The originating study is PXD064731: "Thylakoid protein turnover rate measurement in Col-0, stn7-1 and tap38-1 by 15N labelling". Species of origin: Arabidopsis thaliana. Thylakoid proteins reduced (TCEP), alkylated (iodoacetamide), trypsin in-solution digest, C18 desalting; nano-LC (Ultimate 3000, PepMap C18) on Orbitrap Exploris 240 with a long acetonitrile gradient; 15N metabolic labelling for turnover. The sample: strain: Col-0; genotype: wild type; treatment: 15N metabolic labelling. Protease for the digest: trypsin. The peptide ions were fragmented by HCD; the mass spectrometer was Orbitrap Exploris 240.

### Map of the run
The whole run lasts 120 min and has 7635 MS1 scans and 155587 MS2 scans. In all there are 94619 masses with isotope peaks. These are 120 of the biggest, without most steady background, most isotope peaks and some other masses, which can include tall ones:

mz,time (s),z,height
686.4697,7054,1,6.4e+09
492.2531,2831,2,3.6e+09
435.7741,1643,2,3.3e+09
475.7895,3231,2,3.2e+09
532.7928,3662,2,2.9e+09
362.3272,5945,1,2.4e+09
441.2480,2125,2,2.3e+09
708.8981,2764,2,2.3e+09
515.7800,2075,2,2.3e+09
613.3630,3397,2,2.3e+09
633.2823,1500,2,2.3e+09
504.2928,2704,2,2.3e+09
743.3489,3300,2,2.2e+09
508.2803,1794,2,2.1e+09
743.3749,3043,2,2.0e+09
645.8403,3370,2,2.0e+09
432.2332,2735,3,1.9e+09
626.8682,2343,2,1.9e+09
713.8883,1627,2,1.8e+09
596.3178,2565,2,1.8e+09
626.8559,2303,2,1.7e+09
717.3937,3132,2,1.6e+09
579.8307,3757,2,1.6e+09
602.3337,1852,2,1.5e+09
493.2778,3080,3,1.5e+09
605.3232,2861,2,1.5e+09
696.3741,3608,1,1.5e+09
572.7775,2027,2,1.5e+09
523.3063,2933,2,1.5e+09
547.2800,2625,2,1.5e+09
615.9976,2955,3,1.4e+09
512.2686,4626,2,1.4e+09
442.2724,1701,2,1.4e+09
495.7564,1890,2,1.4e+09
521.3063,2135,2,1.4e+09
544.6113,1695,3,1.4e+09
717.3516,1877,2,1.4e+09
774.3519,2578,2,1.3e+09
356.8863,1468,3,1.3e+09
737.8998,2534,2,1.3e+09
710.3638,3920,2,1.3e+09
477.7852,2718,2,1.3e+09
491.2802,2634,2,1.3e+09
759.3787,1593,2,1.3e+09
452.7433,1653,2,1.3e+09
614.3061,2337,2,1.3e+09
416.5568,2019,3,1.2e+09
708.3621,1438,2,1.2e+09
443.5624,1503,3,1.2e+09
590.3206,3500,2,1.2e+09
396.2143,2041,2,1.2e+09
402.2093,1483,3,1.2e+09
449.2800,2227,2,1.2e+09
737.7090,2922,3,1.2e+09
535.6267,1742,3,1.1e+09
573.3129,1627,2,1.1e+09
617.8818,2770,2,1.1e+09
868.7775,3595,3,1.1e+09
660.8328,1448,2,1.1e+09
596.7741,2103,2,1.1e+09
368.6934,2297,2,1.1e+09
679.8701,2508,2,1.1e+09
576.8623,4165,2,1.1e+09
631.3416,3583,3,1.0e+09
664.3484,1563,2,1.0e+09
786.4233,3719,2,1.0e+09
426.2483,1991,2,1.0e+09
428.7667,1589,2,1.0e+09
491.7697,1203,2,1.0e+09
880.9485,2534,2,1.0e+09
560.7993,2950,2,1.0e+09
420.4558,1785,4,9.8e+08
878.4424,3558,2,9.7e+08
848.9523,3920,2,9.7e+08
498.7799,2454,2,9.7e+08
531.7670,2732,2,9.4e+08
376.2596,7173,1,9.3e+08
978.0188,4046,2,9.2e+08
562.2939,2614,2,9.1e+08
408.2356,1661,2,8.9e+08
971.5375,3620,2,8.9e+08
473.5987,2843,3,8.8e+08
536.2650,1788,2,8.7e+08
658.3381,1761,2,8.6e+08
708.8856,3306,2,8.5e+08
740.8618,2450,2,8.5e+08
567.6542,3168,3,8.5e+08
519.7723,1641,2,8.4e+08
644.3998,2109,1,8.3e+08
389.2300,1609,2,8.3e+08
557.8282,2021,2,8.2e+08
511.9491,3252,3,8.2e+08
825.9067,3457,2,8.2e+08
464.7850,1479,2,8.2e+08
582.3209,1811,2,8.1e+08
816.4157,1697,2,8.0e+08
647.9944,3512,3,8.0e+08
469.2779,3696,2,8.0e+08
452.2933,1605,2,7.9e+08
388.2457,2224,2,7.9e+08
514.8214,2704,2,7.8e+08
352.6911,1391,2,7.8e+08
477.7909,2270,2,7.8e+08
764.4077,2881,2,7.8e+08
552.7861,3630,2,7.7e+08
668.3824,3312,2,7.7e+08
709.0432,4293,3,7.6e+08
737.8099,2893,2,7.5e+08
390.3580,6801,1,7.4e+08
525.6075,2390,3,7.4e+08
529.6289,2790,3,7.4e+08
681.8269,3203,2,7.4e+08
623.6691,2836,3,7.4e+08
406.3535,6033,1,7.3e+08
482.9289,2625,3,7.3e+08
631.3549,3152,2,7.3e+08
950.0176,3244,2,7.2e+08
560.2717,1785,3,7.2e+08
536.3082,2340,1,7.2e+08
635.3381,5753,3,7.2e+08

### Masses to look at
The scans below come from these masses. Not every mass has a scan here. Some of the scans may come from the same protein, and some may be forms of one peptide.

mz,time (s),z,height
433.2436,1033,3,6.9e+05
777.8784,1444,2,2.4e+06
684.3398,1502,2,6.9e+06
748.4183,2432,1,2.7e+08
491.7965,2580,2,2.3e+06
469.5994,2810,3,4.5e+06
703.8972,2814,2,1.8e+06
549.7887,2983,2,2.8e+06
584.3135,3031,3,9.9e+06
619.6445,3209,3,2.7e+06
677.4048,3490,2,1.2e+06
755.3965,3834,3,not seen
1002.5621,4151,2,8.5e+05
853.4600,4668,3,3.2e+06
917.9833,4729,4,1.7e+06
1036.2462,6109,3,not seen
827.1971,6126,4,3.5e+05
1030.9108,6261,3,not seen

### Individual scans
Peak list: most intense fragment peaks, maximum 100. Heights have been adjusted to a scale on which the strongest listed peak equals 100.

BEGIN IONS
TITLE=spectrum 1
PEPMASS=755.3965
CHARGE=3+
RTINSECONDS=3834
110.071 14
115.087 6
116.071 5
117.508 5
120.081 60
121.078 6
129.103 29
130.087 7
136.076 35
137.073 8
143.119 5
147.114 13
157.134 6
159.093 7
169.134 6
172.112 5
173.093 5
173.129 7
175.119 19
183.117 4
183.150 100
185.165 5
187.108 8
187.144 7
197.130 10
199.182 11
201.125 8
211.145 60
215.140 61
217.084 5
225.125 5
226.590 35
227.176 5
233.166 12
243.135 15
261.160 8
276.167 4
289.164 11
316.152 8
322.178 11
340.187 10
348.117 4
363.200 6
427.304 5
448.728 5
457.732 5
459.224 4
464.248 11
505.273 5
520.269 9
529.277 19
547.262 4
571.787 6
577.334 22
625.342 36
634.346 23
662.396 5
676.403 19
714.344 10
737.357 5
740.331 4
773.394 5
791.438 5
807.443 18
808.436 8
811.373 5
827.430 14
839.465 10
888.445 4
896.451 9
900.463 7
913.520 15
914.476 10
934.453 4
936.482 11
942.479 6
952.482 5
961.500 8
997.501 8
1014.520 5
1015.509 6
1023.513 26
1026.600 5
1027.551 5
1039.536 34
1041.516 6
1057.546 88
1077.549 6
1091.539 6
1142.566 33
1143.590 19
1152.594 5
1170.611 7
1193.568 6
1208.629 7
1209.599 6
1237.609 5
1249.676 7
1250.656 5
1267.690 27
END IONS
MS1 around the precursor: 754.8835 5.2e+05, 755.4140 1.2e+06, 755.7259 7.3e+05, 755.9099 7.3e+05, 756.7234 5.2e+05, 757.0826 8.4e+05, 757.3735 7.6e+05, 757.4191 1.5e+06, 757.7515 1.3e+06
Peak annotations:
b10: 1142.566
y9: 1023.513
y5: 577.334
y6: 676.403
y1: 175.119
y7: 807.443
b7: 827.430
y5^2: 289.164
y8: 936.482
y4: 464.248
b6: 714.344
b8-H2O: 896.451
y3: 363.200
b17-H2O^2: 942.479
b10^2: 571.787
b9: 1027.551
b8-H2O^2: 448.728
y11: 1237.609
b9-H2O^2: 505.273
b8^2: 457.732
y2: 276.167
Peptide: RIEGEELSLDVSEMVITSTR - 90%
Protein: Sucrose-phosphate synthase 1 (SPS1, Q94BT0)

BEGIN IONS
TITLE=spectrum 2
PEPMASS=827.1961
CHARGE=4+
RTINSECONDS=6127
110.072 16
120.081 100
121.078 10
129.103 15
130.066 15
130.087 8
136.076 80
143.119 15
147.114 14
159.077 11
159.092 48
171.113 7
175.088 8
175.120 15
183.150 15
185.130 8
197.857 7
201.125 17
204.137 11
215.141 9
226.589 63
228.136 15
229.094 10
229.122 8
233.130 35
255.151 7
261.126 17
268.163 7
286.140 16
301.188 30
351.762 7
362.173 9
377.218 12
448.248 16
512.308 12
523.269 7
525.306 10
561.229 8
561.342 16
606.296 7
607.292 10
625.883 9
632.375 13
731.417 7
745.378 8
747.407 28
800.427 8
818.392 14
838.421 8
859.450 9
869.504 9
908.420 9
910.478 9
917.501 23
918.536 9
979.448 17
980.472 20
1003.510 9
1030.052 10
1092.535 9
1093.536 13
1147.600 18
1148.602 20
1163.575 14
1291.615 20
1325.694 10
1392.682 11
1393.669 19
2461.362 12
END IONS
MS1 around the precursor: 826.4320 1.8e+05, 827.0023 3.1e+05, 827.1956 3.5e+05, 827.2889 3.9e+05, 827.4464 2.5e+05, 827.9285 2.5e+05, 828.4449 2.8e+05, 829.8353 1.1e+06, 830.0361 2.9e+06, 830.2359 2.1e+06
Peak annotations:
immonium Y: 136.076
y7: 747.407
y9: 917.501
y11 iso1: 1148.602
y11: 1147.600
y4: 448.248
y5: 561.342
b3: 286.140
a2: 143.119
y1: 175.120
y6: 632.375
b5: 512.308
y3: 377.218
b19^2: 1030.052
b12^2: 625.883
b2: 171.113
Peptide: AVDLIVKEPATLLEYSMNAVTEGIDAIATTR isolated at M+1 - 90%
Protein: 2-isopropylmalate synthase 1, chloroplastic (IPMS1, Q9LPR4) (or a close relative)

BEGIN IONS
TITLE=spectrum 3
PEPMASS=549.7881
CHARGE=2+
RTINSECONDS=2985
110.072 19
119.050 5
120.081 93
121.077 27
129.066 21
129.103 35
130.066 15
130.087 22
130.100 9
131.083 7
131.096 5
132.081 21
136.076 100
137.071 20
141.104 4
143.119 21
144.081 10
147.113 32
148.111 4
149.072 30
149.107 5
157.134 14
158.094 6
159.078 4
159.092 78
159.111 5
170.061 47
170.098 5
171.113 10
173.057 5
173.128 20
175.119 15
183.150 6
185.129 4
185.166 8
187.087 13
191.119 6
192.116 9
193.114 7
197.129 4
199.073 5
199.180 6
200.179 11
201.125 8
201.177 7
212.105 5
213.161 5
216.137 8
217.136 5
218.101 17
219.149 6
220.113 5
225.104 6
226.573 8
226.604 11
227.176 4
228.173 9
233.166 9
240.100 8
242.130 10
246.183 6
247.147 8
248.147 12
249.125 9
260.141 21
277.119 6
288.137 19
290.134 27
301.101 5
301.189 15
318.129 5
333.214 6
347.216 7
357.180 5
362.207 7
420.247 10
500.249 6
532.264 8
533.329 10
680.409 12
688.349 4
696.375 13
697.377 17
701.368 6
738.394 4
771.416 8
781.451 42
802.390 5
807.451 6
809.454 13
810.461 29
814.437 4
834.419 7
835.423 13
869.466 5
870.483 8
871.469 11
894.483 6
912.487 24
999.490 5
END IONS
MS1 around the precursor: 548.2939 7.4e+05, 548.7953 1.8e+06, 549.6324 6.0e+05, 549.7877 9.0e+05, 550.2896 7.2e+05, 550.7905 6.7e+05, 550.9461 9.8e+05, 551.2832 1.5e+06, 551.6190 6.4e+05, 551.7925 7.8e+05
Peak annotations:
immonium F: 120.081
immonium W: 159.092
y7: 781.451
y1-H2O: 129.103
y1: 147.113
a2: 290.134
y8: 912.487
y1-NH3: 130.087
y6: 680.409
y4: 420.247
y5: 533.329
y2-H2O: 228.173
internal TFI: 362.207
y2: 246.183
y3: 333.214
y8-H2O: 894.483
b2: 318.129
Peptide: WMTFISSVK - 99%
Protein: Coenzyme Q-binding protein COQ10 START domain-containing protein (At4g01883, A0A5S9XPB8)

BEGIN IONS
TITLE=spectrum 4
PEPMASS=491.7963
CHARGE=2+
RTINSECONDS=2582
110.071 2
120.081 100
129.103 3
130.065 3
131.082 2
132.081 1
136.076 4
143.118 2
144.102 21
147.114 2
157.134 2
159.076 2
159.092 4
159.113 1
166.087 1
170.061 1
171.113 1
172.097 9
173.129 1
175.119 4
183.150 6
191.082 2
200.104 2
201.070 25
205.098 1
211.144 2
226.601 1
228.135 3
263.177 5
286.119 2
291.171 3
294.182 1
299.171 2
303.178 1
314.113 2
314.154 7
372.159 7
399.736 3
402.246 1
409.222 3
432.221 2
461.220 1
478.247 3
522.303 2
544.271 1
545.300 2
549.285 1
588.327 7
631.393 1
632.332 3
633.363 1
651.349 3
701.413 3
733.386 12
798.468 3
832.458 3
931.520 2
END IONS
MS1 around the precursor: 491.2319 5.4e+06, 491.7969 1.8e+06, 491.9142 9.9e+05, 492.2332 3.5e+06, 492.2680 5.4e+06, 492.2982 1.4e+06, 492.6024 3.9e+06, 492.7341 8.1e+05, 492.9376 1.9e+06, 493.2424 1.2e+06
Peak annotations:
y5: 588.327
y1: 175.119
immonium W: 159.092
y7^2: 399.736
y7: 798.468
y6: 701.413
a2: 157.134
y4: 402.246
y3: 303.178
Peptide: LAPLWVGAR - 90%
Protein: hypothetical protein (AT9943_LOCUS3287, A0A7G2E0H6)

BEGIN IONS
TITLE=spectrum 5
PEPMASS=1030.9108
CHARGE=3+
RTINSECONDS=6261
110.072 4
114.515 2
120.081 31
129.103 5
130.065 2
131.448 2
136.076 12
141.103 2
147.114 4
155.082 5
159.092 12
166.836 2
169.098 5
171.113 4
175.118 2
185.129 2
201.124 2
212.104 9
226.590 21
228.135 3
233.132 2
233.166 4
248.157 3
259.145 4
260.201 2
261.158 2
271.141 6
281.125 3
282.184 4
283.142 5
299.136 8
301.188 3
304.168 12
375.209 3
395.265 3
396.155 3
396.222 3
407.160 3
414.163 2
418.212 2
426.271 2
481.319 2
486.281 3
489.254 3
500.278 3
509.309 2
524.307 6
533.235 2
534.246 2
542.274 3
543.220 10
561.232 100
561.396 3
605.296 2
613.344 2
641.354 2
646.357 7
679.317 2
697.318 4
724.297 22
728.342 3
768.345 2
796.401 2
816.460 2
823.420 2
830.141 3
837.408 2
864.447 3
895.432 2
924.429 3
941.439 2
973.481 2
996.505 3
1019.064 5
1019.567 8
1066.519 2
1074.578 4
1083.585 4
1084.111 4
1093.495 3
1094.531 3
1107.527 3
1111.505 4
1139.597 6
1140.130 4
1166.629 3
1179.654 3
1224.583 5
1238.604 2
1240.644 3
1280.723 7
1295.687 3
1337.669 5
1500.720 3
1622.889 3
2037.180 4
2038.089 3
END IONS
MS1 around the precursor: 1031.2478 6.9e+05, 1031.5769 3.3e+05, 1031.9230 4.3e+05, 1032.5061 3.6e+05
Peak annotations:
immonium F: 120.081
b3: 304.168
y20^2 iso1: 1019.567
y25^2: 1280.723
y6: 646.357
internal PAIIE: 524.307
y20^2: 1019.064
a2: 129.103
internal NPA: 283.142
y21-H2O^2: 1074.578
y21^2: 1083.585
y1: 147.114
immonium H: 110.072
y22^2: 1140.130
internal PAI: 282.184
y16: 1622.889
y12: 1166.629
y3-H2O: 301.188
y13: 1295.687
internal INPA: 396.222
y2: 248.157
internal PAII: 395.265
y4-NH3^2: 201.124
y8: 816.460
Peptide: GVFINPAIIEPFGLTLIEAAAHGLPMVATK - 90%
Protein: Sucrose-phosphate synthase 1 (SPS1, Q94BT0)

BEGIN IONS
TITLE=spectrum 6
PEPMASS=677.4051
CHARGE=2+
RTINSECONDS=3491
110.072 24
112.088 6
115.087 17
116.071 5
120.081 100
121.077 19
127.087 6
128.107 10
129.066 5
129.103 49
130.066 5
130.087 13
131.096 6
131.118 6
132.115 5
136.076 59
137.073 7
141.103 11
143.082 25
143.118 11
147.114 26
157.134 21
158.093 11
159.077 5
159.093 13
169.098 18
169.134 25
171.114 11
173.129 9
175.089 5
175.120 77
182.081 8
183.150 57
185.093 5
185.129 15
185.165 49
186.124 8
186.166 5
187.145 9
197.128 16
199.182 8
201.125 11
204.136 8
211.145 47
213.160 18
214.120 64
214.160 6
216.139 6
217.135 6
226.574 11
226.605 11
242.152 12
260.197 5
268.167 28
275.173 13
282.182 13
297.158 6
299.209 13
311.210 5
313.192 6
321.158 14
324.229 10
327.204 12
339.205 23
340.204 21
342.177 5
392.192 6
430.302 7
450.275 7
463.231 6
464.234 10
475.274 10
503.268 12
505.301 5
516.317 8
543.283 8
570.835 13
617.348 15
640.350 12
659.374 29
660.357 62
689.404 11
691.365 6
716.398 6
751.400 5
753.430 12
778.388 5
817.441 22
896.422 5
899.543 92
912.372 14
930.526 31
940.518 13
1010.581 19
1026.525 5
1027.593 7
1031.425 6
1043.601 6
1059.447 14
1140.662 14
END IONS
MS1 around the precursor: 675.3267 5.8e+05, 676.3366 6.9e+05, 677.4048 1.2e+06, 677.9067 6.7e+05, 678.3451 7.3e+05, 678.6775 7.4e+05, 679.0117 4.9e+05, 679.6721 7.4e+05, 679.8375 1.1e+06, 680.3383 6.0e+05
Peak annotations:
y8: 899.543
b3: 214.120
y1-H2O: 129.103
y1: 147.114
b2: 143.082
internal LQP: 339.205
y9-NH3: 1010.581
a2: 115.087
a4: 299.209
y1-NH3: 130.087
b4: 327.204
internal PLMQGL: 640.350
y6: 689.404
a3: 186.124
y8^2: 450.275
y9: 1027.593
y4: 430.302
y2: 260.197
Peptide: AAALQPLMQGLIK - 99%
Protein: Coenzyme Q-binding protein COQ10 START domain-containing protein (At4g01883, A0A5S9XPB8)

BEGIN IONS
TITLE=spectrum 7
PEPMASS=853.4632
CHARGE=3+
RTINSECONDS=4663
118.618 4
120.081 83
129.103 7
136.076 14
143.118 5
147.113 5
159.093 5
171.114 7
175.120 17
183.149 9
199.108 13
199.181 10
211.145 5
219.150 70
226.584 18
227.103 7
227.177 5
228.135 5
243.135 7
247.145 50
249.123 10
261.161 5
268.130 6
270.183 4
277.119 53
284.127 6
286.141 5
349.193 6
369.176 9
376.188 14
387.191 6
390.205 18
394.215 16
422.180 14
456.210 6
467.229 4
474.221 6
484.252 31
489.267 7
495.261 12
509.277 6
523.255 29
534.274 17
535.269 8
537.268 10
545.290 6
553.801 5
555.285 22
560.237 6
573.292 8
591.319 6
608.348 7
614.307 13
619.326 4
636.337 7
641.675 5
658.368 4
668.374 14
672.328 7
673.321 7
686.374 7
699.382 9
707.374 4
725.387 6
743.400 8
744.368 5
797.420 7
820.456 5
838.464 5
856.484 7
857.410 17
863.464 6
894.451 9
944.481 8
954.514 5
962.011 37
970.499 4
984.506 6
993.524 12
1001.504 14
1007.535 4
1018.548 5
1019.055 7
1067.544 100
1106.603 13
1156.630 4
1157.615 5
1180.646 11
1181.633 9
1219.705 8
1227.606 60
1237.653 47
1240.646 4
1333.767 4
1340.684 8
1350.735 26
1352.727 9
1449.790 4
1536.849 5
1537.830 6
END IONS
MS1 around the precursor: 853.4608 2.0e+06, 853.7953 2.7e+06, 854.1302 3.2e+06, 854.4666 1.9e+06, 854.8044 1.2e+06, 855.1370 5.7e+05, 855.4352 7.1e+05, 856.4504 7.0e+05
Peak annotations:
y9: 1067.544
immonium F: 120.081
a2: 219.150
internal FE: 277.119
b2: 247.145
y11: 1237.653
y18^2: 962.011
b4: 523.255
y12: 1350.735
internal FEL: 390.205
y7: 857.410
y9^2: 534.274
y1: 175.120
b3: 394.215
y3: 422.180
internal VFE: 376.188
internal PT: 199.108
a4: 495.261
y10: 1180.646
internal FE-CO: 249.123
internal LP-CO: 183.149
y4: 535.269
internal PTSTSV: 573.292
y5: 672.328
b5: 636.337
a5: 608.348
internal LG: 171.114
y19^2 iso1: 1019.055
internal EL: 243.135
internal PTSTS: 474.221
internal PTST: 387.191
internal PTS-H2O: 268.130
internal LP: 211.145
y14: 1536.849
internal LG-CO: 143.118
internal PTS: 286.141
y19^2: 1018.548
y21^2: 1156.630
internal VLG: 270.183
y11^2: 619.326
y13: 1449.790
y8: 970.499
Peptide: FVFELPTSTSVLGLPIGQHISC[Carbamidomethyl]R - 99%
Protein: NADH--cytochrome b5 reductase 1 (CBR1, Q9ZNT1)

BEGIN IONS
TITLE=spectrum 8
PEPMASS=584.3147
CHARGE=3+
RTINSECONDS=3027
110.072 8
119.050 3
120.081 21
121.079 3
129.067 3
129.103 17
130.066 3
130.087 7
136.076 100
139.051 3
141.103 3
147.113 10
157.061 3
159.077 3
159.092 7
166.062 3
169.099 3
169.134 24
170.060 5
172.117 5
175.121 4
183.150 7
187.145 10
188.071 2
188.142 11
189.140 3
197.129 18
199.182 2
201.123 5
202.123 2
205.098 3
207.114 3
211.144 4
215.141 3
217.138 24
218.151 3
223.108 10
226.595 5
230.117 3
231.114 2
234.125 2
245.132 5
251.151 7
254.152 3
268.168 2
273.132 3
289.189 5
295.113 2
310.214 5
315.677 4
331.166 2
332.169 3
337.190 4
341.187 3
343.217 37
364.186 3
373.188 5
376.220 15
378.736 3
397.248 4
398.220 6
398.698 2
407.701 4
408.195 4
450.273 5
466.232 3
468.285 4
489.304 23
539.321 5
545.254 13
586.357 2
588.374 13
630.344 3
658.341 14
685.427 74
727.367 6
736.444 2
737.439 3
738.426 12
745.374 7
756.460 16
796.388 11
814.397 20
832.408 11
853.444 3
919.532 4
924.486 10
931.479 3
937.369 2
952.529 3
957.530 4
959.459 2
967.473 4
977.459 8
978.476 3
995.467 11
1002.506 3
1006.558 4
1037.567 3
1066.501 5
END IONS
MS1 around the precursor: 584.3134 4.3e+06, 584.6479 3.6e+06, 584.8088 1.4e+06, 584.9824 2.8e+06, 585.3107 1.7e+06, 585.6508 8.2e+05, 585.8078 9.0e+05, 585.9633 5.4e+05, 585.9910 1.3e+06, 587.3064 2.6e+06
Peak annotations:
immonium Y: 136.076
y7: 685.427
y7^2: 343.217
internal PV-CO: 169.134
y5: 489.304
immonium F: 120.081
b7-H2O: 814.397
internal PV: 197.129
y1-H2O: 129.103
y8: 756.460
y4: 376.220
b5: 658.341
b4: 545.254
y6: 588.374
b7: 832.408
b8: 995.467
y1: 147.113
b8-H2O: 977.459
immonium H: 110.072
b6: 745.374
b2: 251.151
y1-NH3: 130.087
b6-H2O: 727.367
b3: 398.220
internal PVI: 310.214
y2-NH3: 201.123
b9: 1066.501
y3: 289.189
b6^2: 373.188
internal PVISAA: 539.321
internal PVISA: 468.285
y10: 1006.558
b7-H2O^2: 407.701
internal FM[Oxidation]L: 408.195
a8: 967.473
internal PVIS: 397.248
y9: 919.532
internal AP: 169.099
a5: 630.344
y2: 218.151
b6-H2O^2: 364.186
internal SA: 159.077
internal AP-CO: 141.103
b4^2: 273.132
y8^2: 378.736
b9-CH4SO: 1002.506
internal APV: 268.168
internal FM[Oxidation]: 295.113
Peptide: IHFM[Oxidation]LSSYAPVISAAK - 99%
Protein: Tubulin alpha-5 chain (TUBA5, B9DHQ0)
Probable second peptide in the scan: MLADPAFLYK [z=2] - b2 245.132, y6 738.426, y7 853.444, y8 924.486, y9 1037.567

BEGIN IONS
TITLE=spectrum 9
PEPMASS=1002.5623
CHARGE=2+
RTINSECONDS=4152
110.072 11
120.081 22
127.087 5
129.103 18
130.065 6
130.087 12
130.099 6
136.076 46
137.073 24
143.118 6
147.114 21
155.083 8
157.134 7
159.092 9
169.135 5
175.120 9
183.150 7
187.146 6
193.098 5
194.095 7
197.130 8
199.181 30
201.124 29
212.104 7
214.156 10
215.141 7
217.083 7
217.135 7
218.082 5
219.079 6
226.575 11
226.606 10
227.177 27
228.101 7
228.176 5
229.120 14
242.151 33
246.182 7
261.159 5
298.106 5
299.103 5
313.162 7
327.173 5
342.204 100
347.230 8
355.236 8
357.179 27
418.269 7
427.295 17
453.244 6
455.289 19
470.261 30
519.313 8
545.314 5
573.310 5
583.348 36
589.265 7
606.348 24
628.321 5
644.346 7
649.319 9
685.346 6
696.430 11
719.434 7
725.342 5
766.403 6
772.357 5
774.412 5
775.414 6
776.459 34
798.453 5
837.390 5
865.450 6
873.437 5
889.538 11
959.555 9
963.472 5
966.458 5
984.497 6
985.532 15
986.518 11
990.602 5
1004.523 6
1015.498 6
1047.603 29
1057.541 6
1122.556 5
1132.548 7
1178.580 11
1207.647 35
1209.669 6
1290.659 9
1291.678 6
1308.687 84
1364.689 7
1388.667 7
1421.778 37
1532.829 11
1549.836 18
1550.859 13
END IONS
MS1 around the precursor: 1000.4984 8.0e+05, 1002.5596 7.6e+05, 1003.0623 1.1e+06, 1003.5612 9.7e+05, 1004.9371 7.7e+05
Peak annotations:
b3: 342.204
y13: 1308.687
y14: 1421.778
b5: 583.348
y12: 1207.647
y8: 776.459
internal IQ: 242.151
a2: 199.181
internal LDIQ: 470.261
internal LS: 201.124
y11: 1047.603
internal DIQ: 357.179
b2: 227.177
y6: 606.348
y1: 147.114
b4: 455.289
y15: 1549.836
y1-H2O: 129.103
a4: 427.295
internal LD: 229.120
y1-NH3: 130.087
y9: 889.538
b6: 696.430
internal IQ-CO: 214.156
y3: 347.230
internal IT-H2O: 197.130
y5: 519.313
internal IQI: 355.236
y7: 719.434
internal IT: 215.141
y4: 418.269
y2: 246.182
internal IT-CO: 187.146
y15^2: 775.414
y13-NH3: 1291.678
Peptide: LLDIQITC[Carbamidomethyl]GTLGLSTATVK - 99%
Protein: 2-isopropylmalate synthase 1, chloroplastic (IPMS1, Q9LPR4)

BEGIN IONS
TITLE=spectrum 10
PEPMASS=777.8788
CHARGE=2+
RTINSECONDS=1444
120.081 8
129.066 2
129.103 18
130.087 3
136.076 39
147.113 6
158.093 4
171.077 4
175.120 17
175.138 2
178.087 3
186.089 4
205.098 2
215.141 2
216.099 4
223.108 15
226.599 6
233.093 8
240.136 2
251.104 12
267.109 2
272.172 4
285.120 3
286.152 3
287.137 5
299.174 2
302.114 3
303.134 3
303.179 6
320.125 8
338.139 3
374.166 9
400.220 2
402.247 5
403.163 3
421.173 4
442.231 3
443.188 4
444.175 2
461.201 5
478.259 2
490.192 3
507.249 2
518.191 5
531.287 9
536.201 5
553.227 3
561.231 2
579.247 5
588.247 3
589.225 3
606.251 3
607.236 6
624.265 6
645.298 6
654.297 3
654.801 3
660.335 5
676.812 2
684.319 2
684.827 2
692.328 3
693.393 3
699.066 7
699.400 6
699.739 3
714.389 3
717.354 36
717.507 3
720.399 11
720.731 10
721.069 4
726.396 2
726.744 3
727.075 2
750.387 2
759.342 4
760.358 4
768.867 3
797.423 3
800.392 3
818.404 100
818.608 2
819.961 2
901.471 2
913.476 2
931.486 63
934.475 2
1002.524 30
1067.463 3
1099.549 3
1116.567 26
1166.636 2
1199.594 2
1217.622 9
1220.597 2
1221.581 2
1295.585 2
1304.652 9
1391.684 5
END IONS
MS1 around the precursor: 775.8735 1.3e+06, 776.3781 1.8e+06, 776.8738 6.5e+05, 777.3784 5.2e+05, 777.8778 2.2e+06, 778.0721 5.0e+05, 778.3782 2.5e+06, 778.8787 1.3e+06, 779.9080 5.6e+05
Peak annotations:
y7: 818.404
y8: 931.486
immonium Y: 136.076
y6: 717.354
y9: 1002.524
y10: 1116.567
y1: 175.120
a2: 223.108
b2: 251.104
y4: 531.287
internal STNA: 374.166
y12: 1304.652
y11: 1217.622
b2-H2O: 233.093
b3-H2O: 320.125
b6: 624.265
b6-NH3: 607.236
y2: 303.179
b5-NH3: 536.201
y3: 402.247
internal TNA: 287.137
y5: 660.335
y13: 1391.684
internal TN: 216.099
internal NA: 186.089
y1-NH3: 158.093
b4-H2O: 421.173
y7-H2O: 800.392
y10-NH3: 1099.549
b3: 338.139
precursor-H2O^2: 768.867
y2-NH3: 286.152
internal STN-H2O: 285.120
b6-H2O: 606.251
internal STN: 303.134
b5: 553.227
internal IT: 215.141
internal TNAI: 400.220
y8-H2O: 913.476
internal NAI: 299.174
Peptide: YSSTNAITGEEVQR - 99%
Protein: 2-isopropylmalate synthase 1, chloroplastic (IPMS1, Q9LPR4)

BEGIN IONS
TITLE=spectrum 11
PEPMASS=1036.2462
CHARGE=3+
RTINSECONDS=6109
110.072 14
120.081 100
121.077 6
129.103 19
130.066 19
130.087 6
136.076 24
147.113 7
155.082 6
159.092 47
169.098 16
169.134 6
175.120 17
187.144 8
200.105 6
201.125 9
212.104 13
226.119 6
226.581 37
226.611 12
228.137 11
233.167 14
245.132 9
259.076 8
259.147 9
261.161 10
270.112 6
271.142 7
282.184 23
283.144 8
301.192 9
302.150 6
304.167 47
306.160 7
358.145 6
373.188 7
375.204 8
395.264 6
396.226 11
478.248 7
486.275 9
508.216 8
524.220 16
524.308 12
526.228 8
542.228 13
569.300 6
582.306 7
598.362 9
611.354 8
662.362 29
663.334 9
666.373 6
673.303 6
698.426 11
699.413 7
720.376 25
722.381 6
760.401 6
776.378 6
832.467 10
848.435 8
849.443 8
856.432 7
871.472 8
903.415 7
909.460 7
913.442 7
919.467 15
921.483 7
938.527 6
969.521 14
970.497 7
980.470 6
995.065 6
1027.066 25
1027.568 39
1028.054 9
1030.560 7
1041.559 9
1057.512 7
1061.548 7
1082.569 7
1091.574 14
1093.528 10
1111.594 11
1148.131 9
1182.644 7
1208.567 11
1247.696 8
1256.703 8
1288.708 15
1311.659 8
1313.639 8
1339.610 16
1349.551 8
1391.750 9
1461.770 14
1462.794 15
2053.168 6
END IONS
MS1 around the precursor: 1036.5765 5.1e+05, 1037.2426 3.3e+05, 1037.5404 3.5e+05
Relative to scan 5, this peptide measures about 16.01 Da heavier. Recurring here: scan 5's b3 and y1. Moved by the same mass, divided by the ion's charge: scan 5's y6 to 662.362, y8 to 832.467, y12 to 1182.644, y20^2 to 1027.066, y21^2 to 1091.574.
Peak annotations:
immonium F: 120.081
b3: 304.167
y20^2 iso1: 1027.568
y6: 662.362
y20^2: 1027.066
internal PAI: 282.184
a2: 129.103
y25^2: 1288.708
y21^2: 1091.574
y9: 969.521
immonium H: 110.072
internal PAIIE: 524.308
internal INPA: 396.226
y11: 1111.594
y8: 832.467
y22^2: 1148.131
y6-CH4SO: 598.362
y3-H2O: 301.192
y4-NH3^2: 201.125
y13: 1311.659
internal FIN: 375.204
precursor-NH3^3: 1030.560
y12: 1182.644
y21-H2O^2: 1082.569
y1: 147.113
internal PFG: 302.150
y20-CH4SO^2: 995.065
y1-NH3: 130.087
internal PAII: 395.264
Peptide: GVFINPAIIEPFGLTLIEAAAHGLPM[Oxidation]VATK - 90%
Protein: Sucrose-phosphate synthase 1 (SPS1, Q94BT0)

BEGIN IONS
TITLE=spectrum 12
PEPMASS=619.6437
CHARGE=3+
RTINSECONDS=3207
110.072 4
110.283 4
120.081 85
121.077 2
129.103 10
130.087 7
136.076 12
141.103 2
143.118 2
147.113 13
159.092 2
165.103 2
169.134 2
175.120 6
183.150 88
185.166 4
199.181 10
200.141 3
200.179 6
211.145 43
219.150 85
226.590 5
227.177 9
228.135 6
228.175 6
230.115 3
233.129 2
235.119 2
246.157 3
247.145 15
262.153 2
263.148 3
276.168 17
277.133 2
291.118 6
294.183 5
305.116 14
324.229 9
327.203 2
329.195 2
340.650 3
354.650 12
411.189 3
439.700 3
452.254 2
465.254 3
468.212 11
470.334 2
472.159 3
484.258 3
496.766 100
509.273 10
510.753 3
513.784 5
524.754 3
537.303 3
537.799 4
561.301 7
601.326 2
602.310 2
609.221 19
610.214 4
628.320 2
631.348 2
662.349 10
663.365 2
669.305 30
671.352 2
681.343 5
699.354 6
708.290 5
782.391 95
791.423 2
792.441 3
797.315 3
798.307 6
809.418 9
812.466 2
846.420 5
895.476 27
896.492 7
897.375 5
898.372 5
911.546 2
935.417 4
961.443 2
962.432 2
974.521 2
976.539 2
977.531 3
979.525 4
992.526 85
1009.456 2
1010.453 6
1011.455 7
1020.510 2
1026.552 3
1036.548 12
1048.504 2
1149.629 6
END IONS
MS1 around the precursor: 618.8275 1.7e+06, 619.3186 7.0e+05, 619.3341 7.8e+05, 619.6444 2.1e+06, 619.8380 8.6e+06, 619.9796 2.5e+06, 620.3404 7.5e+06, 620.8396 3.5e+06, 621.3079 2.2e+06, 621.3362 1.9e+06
Peak annotations:
immonium F: 120.081
b5: 609.221
y2: 276.168
b5^2: 305.116
b6^2: 354.650
y10: 1036.548
b9^2: 468.212
y6: 662.349
y7: 809.418
y5: 561.301
y11: 1149.629
y1: 175.120
internal LGG: 228.135
b6: 708.290
immonium H: 110.072
b9: 935.417
y9: 979.525
b4: 472.159
b8^2: 439.700
b10^2: 524.754
b7^2: 411.189
b10: 1048.504
internal VLGG: 327.203
a10: 1020.510
Peptide: C[Pyro-carbamidomethyl]RGDHVLGGLFTGIDTR - 70% / anything else - 30%
Protein: 2-isopropylmalate synthase 1, chloroplastic (IPMS1, Q9LPR4) (or a close relative), if the peptide is right

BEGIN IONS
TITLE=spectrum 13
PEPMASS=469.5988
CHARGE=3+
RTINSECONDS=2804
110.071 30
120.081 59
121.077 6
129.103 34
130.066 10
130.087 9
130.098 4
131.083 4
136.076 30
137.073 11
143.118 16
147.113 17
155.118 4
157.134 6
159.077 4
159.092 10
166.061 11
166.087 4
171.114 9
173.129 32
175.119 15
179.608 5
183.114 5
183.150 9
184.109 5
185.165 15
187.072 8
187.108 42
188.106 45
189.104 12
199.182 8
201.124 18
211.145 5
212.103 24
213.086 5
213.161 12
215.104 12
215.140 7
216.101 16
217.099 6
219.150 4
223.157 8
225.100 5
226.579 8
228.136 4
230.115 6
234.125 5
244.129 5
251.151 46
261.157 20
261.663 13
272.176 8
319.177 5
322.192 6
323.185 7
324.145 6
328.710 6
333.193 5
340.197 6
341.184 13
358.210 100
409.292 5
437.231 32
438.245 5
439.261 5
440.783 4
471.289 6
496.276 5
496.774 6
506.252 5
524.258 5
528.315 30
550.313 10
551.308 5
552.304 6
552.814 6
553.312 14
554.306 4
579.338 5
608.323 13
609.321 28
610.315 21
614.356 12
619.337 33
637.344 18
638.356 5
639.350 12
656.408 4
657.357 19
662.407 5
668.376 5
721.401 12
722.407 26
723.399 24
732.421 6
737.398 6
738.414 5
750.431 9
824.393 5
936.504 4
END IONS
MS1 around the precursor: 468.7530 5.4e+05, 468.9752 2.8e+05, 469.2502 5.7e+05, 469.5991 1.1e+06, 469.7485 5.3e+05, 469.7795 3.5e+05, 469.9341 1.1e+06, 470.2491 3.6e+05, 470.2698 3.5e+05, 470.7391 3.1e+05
Peak annotations:
y3: 358.210
b2: 251.151
y1-H2O: 129.103
b5-H2O: 619.337
b3: 437.231
y5: 528.315
immonium H: 110.071
y2: 261.157
y6: 657.357
b5: 637.344
y1: 147.113
y3-NH3: 341.184
y6-H2O: 639.350
b4: 550.313
immonium W: 159.092
b6: 750.431
y1-NH3: 130.087
a2: 223.157
b6-H2O: 732.421
y3-H2O: 340.197
y4: 471.289
y3^2: 179.608
y2-NH3: 244.129
b5^2: 319.177
b8: 936.504
y2^2: 131.083
Peptide: IHWISLEGLPNK - 99%
Protein: Coenzyme Q-binding protein COQ10 START domain-containing protein (At4g01883, A0A5S9XPB8)

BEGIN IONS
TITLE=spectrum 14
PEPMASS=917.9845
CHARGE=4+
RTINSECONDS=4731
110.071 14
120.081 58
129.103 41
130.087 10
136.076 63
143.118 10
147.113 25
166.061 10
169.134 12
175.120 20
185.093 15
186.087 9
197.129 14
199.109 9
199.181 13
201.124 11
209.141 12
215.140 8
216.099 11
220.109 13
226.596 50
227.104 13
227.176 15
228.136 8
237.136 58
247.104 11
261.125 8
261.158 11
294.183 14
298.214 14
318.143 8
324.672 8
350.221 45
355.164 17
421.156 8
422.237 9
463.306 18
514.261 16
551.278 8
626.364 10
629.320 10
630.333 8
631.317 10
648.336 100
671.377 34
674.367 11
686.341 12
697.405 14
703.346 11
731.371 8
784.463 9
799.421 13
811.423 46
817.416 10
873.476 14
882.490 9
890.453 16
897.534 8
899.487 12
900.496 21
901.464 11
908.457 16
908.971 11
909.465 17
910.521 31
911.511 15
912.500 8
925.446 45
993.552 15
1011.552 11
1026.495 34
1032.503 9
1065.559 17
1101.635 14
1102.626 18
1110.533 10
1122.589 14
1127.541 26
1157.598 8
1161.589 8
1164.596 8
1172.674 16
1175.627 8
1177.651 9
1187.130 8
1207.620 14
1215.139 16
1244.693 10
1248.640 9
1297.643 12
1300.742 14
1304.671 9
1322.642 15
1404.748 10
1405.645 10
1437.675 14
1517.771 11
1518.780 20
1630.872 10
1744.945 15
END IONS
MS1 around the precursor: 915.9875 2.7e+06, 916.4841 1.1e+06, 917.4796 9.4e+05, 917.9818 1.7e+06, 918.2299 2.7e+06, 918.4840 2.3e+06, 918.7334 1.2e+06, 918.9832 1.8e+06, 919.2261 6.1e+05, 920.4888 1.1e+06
Peak annotations:
y5: 648.336
immonium Y: 136.076
immonium F: 120.081
b2: 237.136
b3: 350.221
y7: 925.446
y1-H2O: 129.103
y8: 1026.495
b8: 910.521
y9: 1127.541
y1: 147.113
b13 iso1: 1518.780
b4: 463.306
internal PEQ: 355.164
b18^2: 1065.559
b21^2: 1215.139
internal LI: 227.176
b9-H2O: 993.552
b6: 697.405
y2: 294.183
internal LT-H2O: 197.129
immonium H: 110.071
internal LI-CO: 199.181
internal PE: 227.104
y11: 1297.643
a2: 209.141
internal VT: 201.124
b13: 1517.771
internal TN: 216.099
y1-NH3: 130.087
b5: 626.364
y5-NH3: 631.317
b14: 1630.872
y3: 422.237
internal AN: 186.087
internal PE-CO: 199.109
b10-NH3: 1157.598
internal LT: 215.140
y5-H2O: 630.333
y4: 551.278
y5^2: 324.672
internal YP: 261.125
Peptide: VHLIYANVTYDDILLKEELEGLTTNYPEQFK - 99%
Protein: NADH--cytochrome b5 reductase 1 (CBR1, Q9ZNT1)

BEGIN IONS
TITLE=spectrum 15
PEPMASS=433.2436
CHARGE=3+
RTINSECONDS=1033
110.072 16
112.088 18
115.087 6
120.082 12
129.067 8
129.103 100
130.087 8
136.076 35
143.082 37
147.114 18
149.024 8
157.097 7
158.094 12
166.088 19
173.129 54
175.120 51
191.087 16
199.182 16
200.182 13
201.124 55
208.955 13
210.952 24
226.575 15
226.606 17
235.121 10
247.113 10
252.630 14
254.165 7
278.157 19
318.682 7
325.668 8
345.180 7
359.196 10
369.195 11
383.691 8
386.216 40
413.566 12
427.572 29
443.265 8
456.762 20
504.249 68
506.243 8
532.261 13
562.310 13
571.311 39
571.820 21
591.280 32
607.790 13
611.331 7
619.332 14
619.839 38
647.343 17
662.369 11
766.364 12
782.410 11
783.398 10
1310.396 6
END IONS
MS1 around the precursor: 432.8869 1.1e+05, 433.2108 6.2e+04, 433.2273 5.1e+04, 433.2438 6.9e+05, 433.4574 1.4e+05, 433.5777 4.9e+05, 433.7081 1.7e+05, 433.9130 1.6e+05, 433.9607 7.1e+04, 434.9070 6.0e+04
Peak annotations:
y1: 175.120
y3: 386.216
y9^2: 571.311
immonium Y: 136.076
precursor-NH3^3: 427.572
b7^2: 456.762
immonium R-NH3: 112.088
b5-NH3: 619.332
b9^2: 562.310
y1-NH3: 158.094
b6-NH3: 782.410
y5: 662.369
y3-NH3: 369.195
b2: 254.165
b5^2: 318.682
Peptide: RPRPEYIPNR - 99%
Protein: 2-isopropylmalate synthase 1, chloroplastic (IPMS1, Q9LPR4)

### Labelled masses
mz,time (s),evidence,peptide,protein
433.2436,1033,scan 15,RPRPEYIPNR,IPMS1
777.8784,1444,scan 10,YSSTNAITGEEVQR,IPMS1
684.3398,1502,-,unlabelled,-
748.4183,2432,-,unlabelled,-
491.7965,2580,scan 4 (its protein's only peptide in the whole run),LAPLWVGAR,hypothetical protein (A0A7G2E0H6) (rests on one peptide)
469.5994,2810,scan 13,IHWISLEGLPNK,Coenzyme Q-binding protein COQ10 START domain-containing protein (A0A5S9XPB8)
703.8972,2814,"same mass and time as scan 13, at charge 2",IHWISLEGLPNK,Coenzyme Q-binding protein COQ10 START domain-containing protein (A0A5S9XPB8)
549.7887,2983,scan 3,WMTFISSVK,Coenzyme Q-binding protein COQ10 START domain-containing protein (A0A5S9XPB8)
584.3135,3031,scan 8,IHFM[Oxidation]LSSYAPVISAAK,TUBA5
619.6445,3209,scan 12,C[Pyro-carbamidomethyl]RGDHVLGGLFTGIDTR (uncertain),"IPMS1 (or a close relative), if the peptide is right"
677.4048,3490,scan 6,AAALQPLMQGLIK,Coenzyme Q-binding protein COQ10 START domain-containing protein (A0A5S9XPB8)
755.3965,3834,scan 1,RIEGEELSLDVSEMVITSTR,SPS1
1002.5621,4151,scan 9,LLDIQITC[Carbamidomethyl]GTLGLSTATVK,IPMS1
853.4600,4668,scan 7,FVFELPTSTSVLGLPIGQHISC[Carbamidomethyl]R,CBR1
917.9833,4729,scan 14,VHLIYANVTYDDILLKEELEGLTTNYPEQFK,CBR1
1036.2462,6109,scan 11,GVFINPAIIEPFGLTLIEAAAHGLPM[Oxidation]VATK,SPS1
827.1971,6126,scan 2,AVDLIVKEPATLLEYSMNAVTEGIDAIATTR isolated at M+1,IPMS1 (or a close relative)
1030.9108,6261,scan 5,GVFINPAIIEPFGLTLIEAAAHGLPMVATK,SPS1

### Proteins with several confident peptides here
- Scans 1, 5 and 11: 2 peptides of Sucrose-phosphate synthase 1 (SPS1, Q94BT0). These scans cover residues 369-388 and 570-599 of its 1043 residues.
- Scans 2, 9, 10 and 15: 4 peptides of 2-isopropylmalate synthase 1, chloroplastic (IPMS1, Q9LPR4). These scans cover residues 73-82, 490-508, 533-563 and 572-585 of its 631 residues. 1 of the peptides could also come from a close relative. Scan 12 may belong here too.
- Scans 3, 6 and 13: 3 peptides of Coenzyme Q-binding protein COQ10 START domain-containing protein (At4g01883, A0A5S9XPB8). These scans cover residues 107-115, 154-165 and 196-208 of its 224 residues.
- Scans 7 and 14: 2 peptides of NADH--cytochrome b5 reductase 1 (CBR1, Q9ZNT1). These scans cover residues 65-87 and 185-215 of its 281 residues.